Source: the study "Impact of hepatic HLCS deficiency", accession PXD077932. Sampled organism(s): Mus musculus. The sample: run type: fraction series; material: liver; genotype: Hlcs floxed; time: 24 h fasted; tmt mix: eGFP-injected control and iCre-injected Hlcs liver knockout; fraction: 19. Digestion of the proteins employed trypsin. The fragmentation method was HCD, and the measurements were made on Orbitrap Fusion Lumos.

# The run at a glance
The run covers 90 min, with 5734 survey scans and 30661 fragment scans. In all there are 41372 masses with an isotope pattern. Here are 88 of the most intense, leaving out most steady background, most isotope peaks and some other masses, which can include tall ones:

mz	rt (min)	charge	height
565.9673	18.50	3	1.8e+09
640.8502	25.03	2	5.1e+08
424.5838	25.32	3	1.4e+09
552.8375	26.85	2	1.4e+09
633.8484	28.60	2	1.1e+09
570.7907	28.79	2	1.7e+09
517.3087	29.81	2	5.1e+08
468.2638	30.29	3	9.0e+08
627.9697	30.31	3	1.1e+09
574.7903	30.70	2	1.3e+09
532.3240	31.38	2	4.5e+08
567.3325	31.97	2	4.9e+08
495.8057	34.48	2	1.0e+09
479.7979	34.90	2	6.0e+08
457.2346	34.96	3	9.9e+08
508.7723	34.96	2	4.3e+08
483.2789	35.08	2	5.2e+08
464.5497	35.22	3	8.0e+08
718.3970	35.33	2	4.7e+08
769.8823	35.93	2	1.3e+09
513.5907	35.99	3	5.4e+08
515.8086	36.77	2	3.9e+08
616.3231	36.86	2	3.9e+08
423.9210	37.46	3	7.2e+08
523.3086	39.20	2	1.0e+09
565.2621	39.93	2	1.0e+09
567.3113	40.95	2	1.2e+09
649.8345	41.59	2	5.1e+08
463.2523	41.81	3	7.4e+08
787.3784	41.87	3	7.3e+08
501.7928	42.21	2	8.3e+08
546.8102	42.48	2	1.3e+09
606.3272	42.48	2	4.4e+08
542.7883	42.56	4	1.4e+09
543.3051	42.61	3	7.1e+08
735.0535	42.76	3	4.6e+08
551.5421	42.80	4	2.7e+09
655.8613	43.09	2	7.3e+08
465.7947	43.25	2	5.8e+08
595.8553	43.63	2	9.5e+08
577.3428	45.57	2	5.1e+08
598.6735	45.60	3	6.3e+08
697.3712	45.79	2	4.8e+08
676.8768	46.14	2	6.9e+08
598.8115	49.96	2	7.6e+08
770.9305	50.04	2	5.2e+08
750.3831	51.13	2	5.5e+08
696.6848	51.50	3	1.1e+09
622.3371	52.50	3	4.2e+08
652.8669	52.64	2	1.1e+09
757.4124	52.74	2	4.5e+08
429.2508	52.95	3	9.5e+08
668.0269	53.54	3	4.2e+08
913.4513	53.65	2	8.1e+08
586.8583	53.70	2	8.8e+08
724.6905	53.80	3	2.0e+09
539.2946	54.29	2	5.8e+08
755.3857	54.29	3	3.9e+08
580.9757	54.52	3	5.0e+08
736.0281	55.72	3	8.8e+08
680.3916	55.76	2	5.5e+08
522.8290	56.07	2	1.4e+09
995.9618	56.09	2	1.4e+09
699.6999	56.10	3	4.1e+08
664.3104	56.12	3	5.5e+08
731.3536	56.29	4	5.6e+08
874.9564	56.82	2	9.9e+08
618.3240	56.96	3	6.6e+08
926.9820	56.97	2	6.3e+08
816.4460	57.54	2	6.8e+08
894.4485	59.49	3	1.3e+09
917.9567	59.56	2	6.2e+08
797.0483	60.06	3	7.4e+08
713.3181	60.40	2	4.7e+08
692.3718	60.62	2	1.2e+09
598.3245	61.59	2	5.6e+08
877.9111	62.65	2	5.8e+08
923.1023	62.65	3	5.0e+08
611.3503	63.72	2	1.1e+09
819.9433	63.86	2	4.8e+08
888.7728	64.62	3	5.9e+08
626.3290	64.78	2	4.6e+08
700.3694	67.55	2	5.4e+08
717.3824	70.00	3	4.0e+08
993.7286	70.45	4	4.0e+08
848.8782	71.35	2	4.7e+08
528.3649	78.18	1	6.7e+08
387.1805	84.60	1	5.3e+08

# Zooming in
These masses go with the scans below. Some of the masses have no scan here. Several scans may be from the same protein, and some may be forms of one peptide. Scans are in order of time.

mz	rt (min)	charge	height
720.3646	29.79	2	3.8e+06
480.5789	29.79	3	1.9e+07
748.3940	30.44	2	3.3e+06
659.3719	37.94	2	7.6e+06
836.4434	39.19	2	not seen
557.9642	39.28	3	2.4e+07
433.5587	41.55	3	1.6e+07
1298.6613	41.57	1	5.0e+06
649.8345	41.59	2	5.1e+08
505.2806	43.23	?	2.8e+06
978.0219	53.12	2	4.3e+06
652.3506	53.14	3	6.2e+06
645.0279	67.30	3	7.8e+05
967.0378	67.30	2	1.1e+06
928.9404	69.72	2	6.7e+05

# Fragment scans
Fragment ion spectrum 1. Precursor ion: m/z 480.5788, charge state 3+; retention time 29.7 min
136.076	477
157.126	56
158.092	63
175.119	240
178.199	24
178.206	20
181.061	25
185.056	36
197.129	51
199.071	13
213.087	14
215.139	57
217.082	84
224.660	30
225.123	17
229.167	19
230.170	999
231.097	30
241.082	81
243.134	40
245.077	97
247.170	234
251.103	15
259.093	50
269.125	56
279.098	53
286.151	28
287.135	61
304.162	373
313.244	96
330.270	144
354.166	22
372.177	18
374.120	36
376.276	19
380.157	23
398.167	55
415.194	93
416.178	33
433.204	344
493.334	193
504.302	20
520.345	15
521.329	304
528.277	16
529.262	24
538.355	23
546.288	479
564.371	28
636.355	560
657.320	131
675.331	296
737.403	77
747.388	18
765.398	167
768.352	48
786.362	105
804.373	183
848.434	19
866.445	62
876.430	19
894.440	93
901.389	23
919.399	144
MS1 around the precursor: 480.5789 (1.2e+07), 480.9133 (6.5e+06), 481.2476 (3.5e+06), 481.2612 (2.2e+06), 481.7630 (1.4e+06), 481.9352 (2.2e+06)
Match: K[+229.1629]YDEELEER
Confidence: probable, 95%
Protein: Transgelin (Tagln, P37804)
Matched peaks: {"Y immonium": 136.08, "y1-NH3": 158.09, "y1": 175.12, "internal-EL-CO": 215.14, "internal-DE-CO": 217.08, "internal-EL-H2O": 225.12, "cleaved tag": 230.17, "internal-EE-CO": 231.10, "internal-EE-H2O": 241.08, "internal-EL": 243.13, "internal-DE": 245.08, "internal-YD-CO": 251.10, "internal-EE": 259.09, "internal-YD": 279.10, "y2-H2O": 286.15, "y2-NH3": 287.14, "y2": 304.16, "a1": 330.27, "internal-EEL-H2O": 354.17, "internal-EEL": 372.18, "internal-DEE": 374.12, "y3-H2O": 415.19, "y3-NH3": 416.18, "y3": 433.20, "a2": 493.33, "b2-NH3": 504.30, "b2": 521.33, "y4-H2O": 528.28, "y4-NH3": 529.26, "y4": 546.29, "b3": 636.36, "y5-H2O": 657.32, "y5": 675.33, "a4": 737.40, "b4-H2O": 747.39, "b4": 765.40, "y6-H2O": 786.36, "y6": 804.37, "a5": 866.45, "b5-H2O": 876.43, "b5": 894.44, "y7-H2O": 901.39, "y7": 919.40}

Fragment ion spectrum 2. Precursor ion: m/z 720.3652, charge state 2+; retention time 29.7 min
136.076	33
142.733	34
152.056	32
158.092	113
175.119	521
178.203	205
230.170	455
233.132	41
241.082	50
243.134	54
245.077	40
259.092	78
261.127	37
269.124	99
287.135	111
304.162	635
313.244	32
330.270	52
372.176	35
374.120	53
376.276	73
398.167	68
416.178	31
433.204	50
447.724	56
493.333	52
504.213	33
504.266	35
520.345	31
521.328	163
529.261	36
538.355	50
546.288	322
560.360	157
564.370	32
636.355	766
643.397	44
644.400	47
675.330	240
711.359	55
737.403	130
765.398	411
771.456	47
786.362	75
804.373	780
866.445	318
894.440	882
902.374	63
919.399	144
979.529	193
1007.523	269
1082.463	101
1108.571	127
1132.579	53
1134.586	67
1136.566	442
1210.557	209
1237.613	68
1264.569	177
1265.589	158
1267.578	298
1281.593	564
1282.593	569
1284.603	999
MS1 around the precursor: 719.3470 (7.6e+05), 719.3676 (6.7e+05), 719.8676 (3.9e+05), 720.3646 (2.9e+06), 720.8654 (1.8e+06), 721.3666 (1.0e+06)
Same neutral mass as scan 1, in a different charge state and at about the same time. Shared peaks include scan 1's b5, y1, y2, y3, y4, y5, y6 and y7.
Match: K[+229.1629]YDEELEER
Confidence: probable, 85%
Next best: [+229.1629]-KYDEELEER (outside chance, 10%)
The fragments leave the site open.
Protein: Transgelin (Tagln, P37804)
Matched peaks, taking the likeliest candidate: {"Y immonium": 136.08, "y1-NH3": 158.09, "y1": 175.12, "cleaved tag": 230.17, "internal-EE-H2O": 241.08, "internal-EL": 243.13, "internal-DE": 245.08, "internal-EE": 259.09, "y2-NH3": 287.14, "y2": 304.16, "a1": 330.27, "internal-EEL": 372.18, "internal-DEE": 374.12, "y3-NH3": 416.18, "y3": 433.20, "b5(2+)": 447.72, "a2": 493.33, "b6(2+)": 504.27, "b2": 521.33, "y4-NH3": 529.26, "y4": 546.29, "b3": 636.36, "y5": 675.33, "prec-H2O(2+)": 711.36, "a4": 737.40, "b4": 765.40, "y6-H2O": 786.36, "y6": 804.37, "a5": 866.45, "b5": 894.44, "y7-NH3": 902.37, "y7": 919.40, "a6": 979.53, "b6": 1007.52, "y8": 1082.46, "a7": 1108.57, "b7": 1136.57}

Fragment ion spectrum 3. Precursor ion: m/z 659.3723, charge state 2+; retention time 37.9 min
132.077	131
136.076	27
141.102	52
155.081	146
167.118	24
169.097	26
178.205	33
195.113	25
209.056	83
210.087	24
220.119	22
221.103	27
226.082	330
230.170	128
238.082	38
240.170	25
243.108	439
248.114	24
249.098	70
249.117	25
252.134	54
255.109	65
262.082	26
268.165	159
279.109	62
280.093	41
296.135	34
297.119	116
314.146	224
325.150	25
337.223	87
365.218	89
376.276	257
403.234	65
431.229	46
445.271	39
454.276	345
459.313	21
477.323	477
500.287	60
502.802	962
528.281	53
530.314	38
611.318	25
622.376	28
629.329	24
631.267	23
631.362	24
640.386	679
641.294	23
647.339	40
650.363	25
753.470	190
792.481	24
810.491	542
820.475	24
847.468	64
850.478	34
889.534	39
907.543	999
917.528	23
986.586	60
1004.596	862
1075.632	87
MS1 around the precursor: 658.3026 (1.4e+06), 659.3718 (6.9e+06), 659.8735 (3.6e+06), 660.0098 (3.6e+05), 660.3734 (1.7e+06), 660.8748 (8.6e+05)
Match: NQAPPGLYTK[+229.1629]
Confidence: secure, 99%
Protein: Argininosuccinate synthase (Ass1, P16460)
Matched peaks: {"Y immonium": 136.08, "internal-AP-CO": 141.10, "internal-PG": 155.08, "internal-PP-CO": 167.12, "internal-AP": 169.10, "internal-PP": 195.11, "b2-NH3": 226.08, "cleaved tag": 230.17, "b2": 243.11, "internal-PPG": 252.13, "internal-PGL": 268.17, "b3-H2O": 296.14, "b3-NH3": 297.12, "b3": 314.15, "internal-PPGL": 365.22, "y1": 376.28, "internal-PGLY": 431.23, "y6-H2O(2+)": 445.27, "y6(2+)": 454.28, "y2-H2O": 459.31, "y2": 477.32, "y7(2+)": 502.80, "internal-PPGLY": 528.28, "y3-H2O": 622.38, "internal-PPGLYT": 629.33, "y3": 640.39, "prec-H2O(2+)": 650.36, "y4": 753.47, "y5-H2O": 792.48, "y5": 810.49, "y6-H2O": 889.53, "y6": 907.54, "y7-H2O": 986.59, "y7": 1004.60, "y8": 1075.63}

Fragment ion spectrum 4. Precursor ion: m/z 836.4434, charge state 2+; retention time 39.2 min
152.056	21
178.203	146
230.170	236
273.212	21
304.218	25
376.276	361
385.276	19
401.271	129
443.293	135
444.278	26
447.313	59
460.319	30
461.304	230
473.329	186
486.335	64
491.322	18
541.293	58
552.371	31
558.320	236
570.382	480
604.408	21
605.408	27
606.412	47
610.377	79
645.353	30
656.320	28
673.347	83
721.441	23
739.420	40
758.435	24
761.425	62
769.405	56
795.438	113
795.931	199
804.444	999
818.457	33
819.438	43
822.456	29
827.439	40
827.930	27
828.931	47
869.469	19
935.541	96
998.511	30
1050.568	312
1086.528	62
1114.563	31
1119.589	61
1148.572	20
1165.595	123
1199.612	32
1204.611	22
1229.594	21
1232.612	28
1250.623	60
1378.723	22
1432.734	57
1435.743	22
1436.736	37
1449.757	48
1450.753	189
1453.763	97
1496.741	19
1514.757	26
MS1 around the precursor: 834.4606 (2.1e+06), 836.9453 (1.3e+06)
Match: [+229.1629]-GRN[+0.9840]DLM[+15.9949]EYAK[+229.1629]
Confidence: secure, 99%
Protein: Argininosuccinate synthase (Ass1, P16460)
Matched peaks: {"cleaved tag": 230.17, "y1": 376.28, "b2": 443.29, "y2": 447.31, "b3-NH3": 541.29, "b3": 558.32, "y3": 610.38, "a4": 645.35, "b4-NH3": 656.32, "b4": 673.35, "y4": 739.42, "b5-NH3": 769.41, "prec-CH4SO(2+)": 804.44, "y5-CH4SO": 822.46, "prec-H2O(2+)": 827.44, "prec-NH3(2+)": 827.93, "b6-CH4SO": 869.47, "y6-CH4SO": 935.54, "b7-CH4SO": 998.51, "y7-CH4SO": 1050.57, "y7": 1114.56, "y8-CH4SO": 1165.60, "y8": 1229.59, "b9-CH4SO": 1232.61}

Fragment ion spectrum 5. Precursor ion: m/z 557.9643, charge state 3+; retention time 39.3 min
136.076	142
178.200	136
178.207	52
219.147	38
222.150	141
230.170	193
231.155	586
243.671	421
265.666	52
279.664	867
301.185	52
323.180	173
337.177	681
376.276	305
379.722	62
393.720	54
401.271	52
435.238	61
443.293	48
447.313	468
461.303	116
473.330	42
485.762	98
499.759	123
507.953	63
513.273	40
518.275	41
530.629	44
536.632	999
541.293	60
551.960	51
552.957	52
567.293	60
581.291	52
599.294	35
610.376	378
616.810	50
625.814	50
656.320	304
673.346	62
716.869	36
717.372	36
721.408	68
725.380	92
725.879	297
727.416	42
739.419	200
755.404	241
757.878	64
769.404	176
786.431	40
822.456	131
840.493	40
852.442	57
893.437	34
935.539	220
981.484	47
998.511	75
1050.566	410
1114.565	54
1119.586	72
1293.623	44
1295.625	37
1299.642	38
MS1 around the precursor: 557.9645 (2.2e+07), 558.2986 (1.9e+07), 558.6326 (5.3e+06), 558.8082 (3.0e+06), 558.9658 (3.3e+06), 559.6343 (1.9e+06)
Same neutral mass as scan 4, at another charge and at about the same time. Shared peaks include that scan's b2, b4, y1, y2, y3, y4 and y7.
Match: [+229.1629]-GRN[+0.9840]DLM[+15.9949]EYAK[+229.1629]
Confidence: secure, 99%
Protein: Argininosuccinate synthase (Ass1, P16460)
Matched peaks: {"Y immonium": 136.08, "b2(2+)": 222.15, "cleaved tag": 230.17, "b3(2+)": 279.66, "b4(2+)": 337.18, "y1": 376.28, "b5(2+)": 393.72, "b2": 443.29, "y2": 447.31, "prec-CH4SO(3+)": 536.63, "b3-NH3": 541.29, "prec-H2O(3+)": 551.96, "y3": 610.38, "b4-NH3": 656.32, "b4": 673.35, "y4-H2O": 721.41, "y4": 739.42, "b5-NH3": 769.40, "b5": 786.43, "y5-CH4SO": 822.46, "y6-CH4SO": 935.54, "b7-CH4SO": 998.51, "y7-CH4SO": 1050.57, "y7": 1114.57}

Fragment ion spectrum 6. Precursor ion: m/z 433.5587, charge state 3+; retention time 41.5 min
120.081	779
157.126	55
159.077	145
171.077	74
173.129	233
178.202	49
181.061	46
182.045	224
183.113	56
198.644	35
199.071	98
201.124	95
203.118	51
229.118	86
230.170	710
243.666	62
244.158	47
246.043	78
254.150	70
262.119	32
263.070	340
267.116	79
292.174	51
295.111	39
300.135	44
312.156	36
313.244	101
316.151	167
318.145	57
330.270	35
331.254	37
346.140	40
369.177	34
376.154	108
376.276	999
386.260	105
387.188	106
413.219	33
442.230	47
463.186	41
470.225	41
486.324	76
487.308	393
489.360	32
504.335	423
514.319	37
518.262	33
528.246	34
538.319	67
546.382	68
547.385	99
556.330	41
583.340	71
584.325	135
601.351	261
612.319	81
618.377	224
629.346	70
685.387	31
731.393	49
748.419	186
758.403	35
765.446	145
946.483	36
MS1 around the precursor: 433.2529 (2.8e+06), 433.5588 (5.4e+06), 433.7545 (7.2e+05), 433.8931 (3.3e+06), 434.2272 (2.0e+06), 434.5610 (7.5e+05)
Match: ASLDM[+15.9949]FNQK[+229.1629]
Confidence: secure, 99%
Protein: Hydroxymethylglutaryl-CoA synthase, mitochondrial (Hmgcs2, P54869)
Matched peaks: {"F immonium": 120.08, "b2": 159.08, "internal-SL-CO": 173.13, "internal-SL-H2O": 183.11, "internal-SL": 201.12, "internal-LD": 229.12, "cleaved tag": 230.17, "y2-NH3(2+)": 244.16, "b3-H2O": 254.15, "internal-FN": 262.12, "internal-DM[+15.9949]": 263.07, "internal-M[+15.9949]F-CO": 267.12, "internal-M[+15.9949]F": 295.11, "internal-SLD": 316.15, "b4-H2O": 369.18, "internal-LDM[+15.9949]": 376.15, "y1": 376.28, "b4": 387.19, "internal-SLDM[+15.9949]": 463.19, "b5-CH4SO": 470.23, "y2-H2O": 486.32, "y2-NH3": 487.31, "y2": 504.34, "y3-NH3": 601.35, "y3": 618.38, "y4-NH3": 748.42, "y4": 765.45}

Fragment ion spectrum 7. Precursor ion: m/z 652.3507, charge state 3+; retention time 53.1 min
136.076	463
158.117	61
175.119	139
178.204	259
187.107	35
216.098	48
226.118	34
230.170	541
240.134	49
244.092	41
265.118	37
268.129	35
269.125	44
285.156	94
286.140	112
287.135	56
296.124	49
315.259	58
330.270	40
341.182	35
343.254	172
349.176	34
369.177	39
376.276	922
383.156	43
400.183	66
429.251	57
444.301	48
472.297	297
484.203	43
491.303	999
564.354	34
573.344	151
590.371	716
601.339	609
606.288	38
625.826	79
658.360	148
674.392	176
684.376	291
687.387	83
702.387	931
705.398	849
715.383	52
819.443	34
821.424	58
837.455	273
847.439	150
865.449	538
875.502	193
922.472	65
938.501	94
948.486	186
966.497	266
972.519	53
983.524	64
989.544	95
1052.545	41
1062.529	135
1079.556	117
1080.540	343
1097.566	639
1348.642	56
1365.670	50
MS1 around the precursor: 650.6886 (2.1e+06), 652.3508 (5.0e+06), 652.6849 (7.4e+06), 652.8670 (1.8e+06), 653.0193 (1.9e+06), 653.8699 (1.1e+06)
Match: [+229.1629]-LEETYTNK[+42.0106]DVDK[+229.1629]
Confidence: probable, 90%
Protein: Hydroxymethylglutaryl-CoA synthase, mitochondrial (Hmgcs2, P54869)
Matched peaks: {"Y immonium": 136.08, "internal-TN": 216.10, "cleaved tag": 230.17, "internal-TY": 265.12, "internal-NK[+42.0106]": 285.16, "internal-K[+42.0106]D": 286.14, "a1": 315.26, "b1": 343.25, "y1": 376.28, "internal-NK[+42.0106]D": 400.18, "y5-H2O(2+)": 429.25, "a2": 444.30, "b2": 472.30, "y2": 491.30, "a3": 573.34, "y3": 590.37, "b3": 601.34, "b8(2+)": 625.83, "a4": 674.39, "b4-H2O": 684.38, "y4-H2O": 687.39, "b4": 702.39, "y4": 705.40, "a5": 837.46, "b5-H2O": 847.44, "b5": 865.45, "y5": 875.50, "a6": 938.50, "b6-H2O": 948.49, "b6": 966.50, "y6-NH3": 972.52, "y6": 989.54, "a7": 1052.55, "b7-H2O": 1062.53, "b7": 1080.54, "b9-NH3": 1348.64, "b9": 1365.67}

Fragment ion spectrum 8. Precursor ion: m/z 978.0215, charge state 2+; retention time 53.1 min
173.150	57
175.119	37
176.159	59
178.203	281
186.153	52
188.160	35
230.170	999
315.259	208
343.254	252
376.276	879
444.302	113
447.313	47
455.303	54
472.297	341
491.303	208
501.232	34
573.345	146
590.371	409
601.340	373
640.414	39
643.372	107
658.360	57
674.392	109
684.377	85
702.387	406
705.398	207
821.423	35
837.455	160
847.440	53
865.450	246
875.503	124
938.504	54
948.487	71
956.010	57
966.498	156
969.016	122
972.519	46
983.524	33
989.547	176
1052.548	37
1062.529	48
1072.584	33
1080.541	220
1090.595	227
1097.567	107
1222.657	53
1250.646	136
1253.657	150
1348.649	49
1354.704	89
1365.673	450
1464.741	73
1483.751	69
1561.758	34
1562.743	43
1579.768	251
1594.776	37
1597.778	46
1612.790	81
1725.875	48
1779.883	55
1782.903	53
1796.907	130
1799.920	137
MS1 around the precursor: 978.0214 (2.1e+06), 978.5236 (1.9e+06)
The same neutral mass as scan 7, at another charge and at about the same time. Shared peaks include that scan's b7, b9, y1, y2, y3, y4, y5 and y6.
Match: [+229.1629]-LEETYTNK[+42.0106]DVDK[+229.1629]
Confidence: probable, 90%
Protein: Hydroxymethylglutaryl-CoA synthase, mitochondrial (Hmgcs2, P54869)
Matched peaks: {"cleaved tag": 230.17, "a1": 315.26, "b1": 343.25, "y1": 376.28, "a2": 444.30, "b2": 472.30, "y2": 491.30, "internal-TNK[+42.0106]D": 501.23, "a3": 573.35, "y3": 590.37, "b3": 601.34, "a4": 674.39, "b4-H2O": 684.38, "b4": 702.39, "y4": 705.40, "a5": 837.46, "b5-H2O": 847.44, "b5": 865.45, "y5": 875.50, "a6": 938.50, "b6-H2O": 948.49, "b6": 966.50, "prec-H2O(2+)": 969.02, "y6-NH3": 972.52, "y6": 989.55, "a7": 1052.55, "b7-H2O": 1062.53, "y7-H2O": 1072.58, "b7": 1080.54, "y7": 1090.60, "a8": 1222.66, "b8": 1250.65, "y8": 1253.66, "b9-NH3": 1348.65, "y9": 1354.70, "b9": 1365.67, "b10": 1464.74, "y10": 1483.75, "b11-H2O": 1561.76, "b11-NH3": 1562.74, "b11": 1579.77, "y11-H2O": 1594.78, "y11": 1612.79}

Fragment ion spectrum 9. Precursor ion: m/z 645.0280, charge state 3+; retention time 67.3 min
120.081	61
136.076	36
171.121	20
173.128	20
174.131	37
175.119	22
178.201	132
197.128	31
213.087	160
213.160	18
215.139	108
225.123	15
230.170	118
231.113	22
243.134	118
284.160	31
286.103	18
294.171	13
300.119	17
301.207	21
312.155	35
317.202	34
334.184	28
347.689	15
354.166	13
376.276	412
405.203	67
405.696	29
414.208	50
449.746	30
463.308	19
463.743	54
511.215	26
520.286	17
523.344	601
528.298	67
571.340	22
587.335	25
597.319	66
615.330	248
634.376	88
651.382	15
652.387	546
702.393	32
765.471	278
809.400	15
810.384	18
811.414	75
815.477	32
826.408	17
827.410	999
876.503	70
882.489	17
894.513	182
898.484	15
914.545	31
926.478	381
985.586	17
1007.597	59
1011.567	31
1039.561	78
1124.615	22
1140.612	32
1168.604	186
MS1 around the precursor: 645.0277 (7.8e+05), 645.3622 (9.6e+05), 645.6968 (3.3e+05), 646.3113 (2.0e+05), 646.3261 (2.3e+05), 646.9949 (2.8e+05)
Match: [+229.1629]-AP[+15.9949]NSPDVLEIEFK[+229.1629]
Confidence: favoured, 70%
Protein: Argininosuccinate synthase (Ass1, P16460), if the peptide is right
Matched peaks: {"F immonium": 120.08, "internal-PD": 213.09, "internal-VL": 213.16, "internal-LE-CO": 215.14, "internal-LE-H2O": 225.12, "cleaved tag": 230.17, "internal-LE": 243.13, "internal-SPD": 300.12, "b1": 301.21, "internal-PDV": 312.16, "y1": 376.28, "y2": 523.34, "b3": 528.30, "a4": 587.34, "b4-H2O": 597.32, "b4": 615.33, "y3-H2O": 634.38, "y3": 652.39, "y4": 765.47, "b6-H2O": 809.40, "b6-NH3": 810.38, "b6": 827.41, "y5-H2O": 876.50, "y5": 894.51, "a7": 898.48, "b7": 926.48, "y6": 1007.60, "a8": 1011.57, "b8": 1039.56, "a9": 1140.61, "b9": 1168.60}

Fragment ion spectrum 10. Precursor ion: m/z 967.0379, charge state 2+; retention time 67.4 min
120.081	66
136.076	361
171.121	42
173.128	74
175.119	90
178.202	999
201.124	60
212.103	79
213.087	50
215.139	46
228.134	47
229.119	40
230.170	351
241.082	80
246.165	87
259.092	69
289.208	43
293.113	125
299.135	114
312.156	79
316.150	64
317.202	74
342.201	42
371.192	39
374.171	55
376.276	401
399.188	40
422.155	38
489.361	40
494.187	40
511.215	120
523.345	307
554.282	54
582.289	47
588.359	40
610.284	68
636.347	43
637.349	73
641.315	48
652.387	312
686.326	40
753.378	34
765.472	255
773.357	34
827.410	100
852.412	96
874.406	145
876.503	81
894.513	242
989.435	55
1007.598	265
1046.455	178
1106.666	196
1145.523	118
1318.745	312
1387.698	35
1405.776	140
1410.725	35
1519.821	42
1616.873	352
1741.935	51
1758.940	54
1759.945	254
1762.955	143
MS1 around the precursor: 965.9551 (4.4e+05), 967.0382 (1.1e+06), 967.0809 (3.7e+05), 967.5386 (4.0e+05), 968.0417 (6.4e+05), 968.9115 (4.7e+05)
Match: no reliable match

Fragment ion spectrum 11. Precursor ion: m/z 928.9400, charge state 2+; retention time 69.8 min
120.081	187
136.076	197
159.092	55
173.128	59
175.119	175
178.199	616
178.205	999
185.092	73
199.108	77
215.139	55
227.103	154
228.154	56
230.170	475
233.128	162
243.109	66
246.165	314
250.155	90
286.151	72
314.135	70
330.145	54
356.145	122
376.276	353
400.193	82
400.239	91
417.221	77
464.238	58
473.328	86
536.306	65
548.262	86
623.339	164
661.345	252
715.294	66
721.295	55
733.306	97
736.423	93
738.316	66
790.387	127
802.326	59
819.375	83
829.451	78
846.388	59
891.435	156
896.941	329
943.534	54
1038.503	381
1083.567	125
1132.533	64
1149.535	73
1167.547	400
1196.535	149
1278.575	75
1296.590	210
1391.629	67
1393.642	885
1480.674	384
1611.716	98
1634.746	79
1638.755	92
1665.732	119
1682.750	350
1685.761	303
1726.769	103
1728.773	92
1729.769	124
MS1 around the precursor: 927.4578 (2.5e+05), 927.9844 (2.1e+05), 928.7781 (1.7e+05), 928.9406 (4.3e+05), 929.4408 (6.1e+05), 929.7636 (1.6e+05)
Match: [+229.1629]-M[+15.9949]SPEEFTEIMNQR
Confidence: secure, 99%
Protein: Hydroxymethylglutaryl-CoA synthase, mitochondrial (Hmgcs2, P54869)
Matched peaks: {"F immonium": 120.08, "y1": 175.12, "internal-SP": 185.09, "internal-PE-CO": 199.11, "internal-PE": 227.10, "cleaved tag": 230.17, "internal-NQ": 243.11, "y2-NH3": 286.15, "internal-SPE": 314.14, "internal-PEE": 356.15, "y3-NH3": 400.19, "b2-CH4SO": 400.24, "y3": 417.22, "b2": 464.24, "y4": 548.26, "y5": 661.35, "internal-PEEFTE": 733.31, "y6": 790.39, "b5": 819.38, "y7": 891.44, "prec-CH4SO(2+)": 896.94, "y8": 1038.50, "b8-CH4SO": 1132.53, "y9-H2O": 1149.54, "y9": 1167.55, "b8": 1196.54, "y10-H2O": 1278.58, "y10": 1296.59, "y11": 1393.64, "y12": 1480.67, "b12-NH3": 1665.73, "b12": 1682.75}

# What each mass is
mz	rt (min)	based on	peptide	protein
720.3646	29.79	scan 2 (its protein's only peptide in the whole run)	K[+229.1629]YDEELEER (site uncertain)	Tagln (rests on one peptide)
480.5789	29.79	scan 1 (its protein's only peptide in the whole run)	K[+229.1629]YDEELEER	Tagln (rests on one peptide)
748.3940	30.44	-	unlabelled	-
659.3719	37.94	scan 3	NQAPPGLYTK[+229.1629]	Ass1
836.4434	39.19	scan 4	[+229.1629]-GRN[+0.9840]DLM[+15.9949]EYAK[+229.1629]	Ass1
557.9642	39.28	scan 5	[+229.1629]-GRN[+0.9840]DLM[+15.9949]EYAK[+229.1629]	Ass1
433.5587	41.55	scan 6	ASLDM[+15.9949]FNQK[+229.1629]	Hmgcs2
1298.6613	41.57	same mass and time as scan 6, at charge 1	ASLDM[+15.9949]FNQK[+229.1629]	Hmgcs2
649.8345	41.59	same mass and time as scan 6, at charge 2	ASLDM[+15.9949]FNQK[+229.1629]	Hmgcs2
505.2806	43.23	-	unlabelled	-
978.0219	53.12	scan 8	[+229.1629]-LEETYTNK[+42.0106]DVDK[+229.1629]	Hmgcs2
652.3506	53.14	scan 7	[+229.1629]-LEETYTNK[+42.0106]DVDK[+229.1629]	Hmgcs2
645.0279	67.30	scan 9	[+229.1629]-AP[+15.9949]NSPDVLEIEFK[+229.1629] (uncertain)	Ass1, if the peptide is right
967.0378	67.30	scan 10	unlabelled	-
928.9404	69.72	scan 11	[+229.1629]-M[+15.9949]SPEEFTEIMNQR	Hmgcs2

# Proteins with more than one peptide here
- Scans 3, 4 and 5: 2 peptides of Argininosuccinate synthase (Ass1, P16460). These scans cover residues 156-165 and 200-209 of its 412 residues. Scan 9 may belong here too.
- Scans 6, 7, 8 and 11: 3 peptides of Hydroxymethylglutaryl-CoA synthase, mitochondrial (Hmgcs2, P54869). These scans cover residues 343-354, 359-367 and 455-467 of its 508 residues.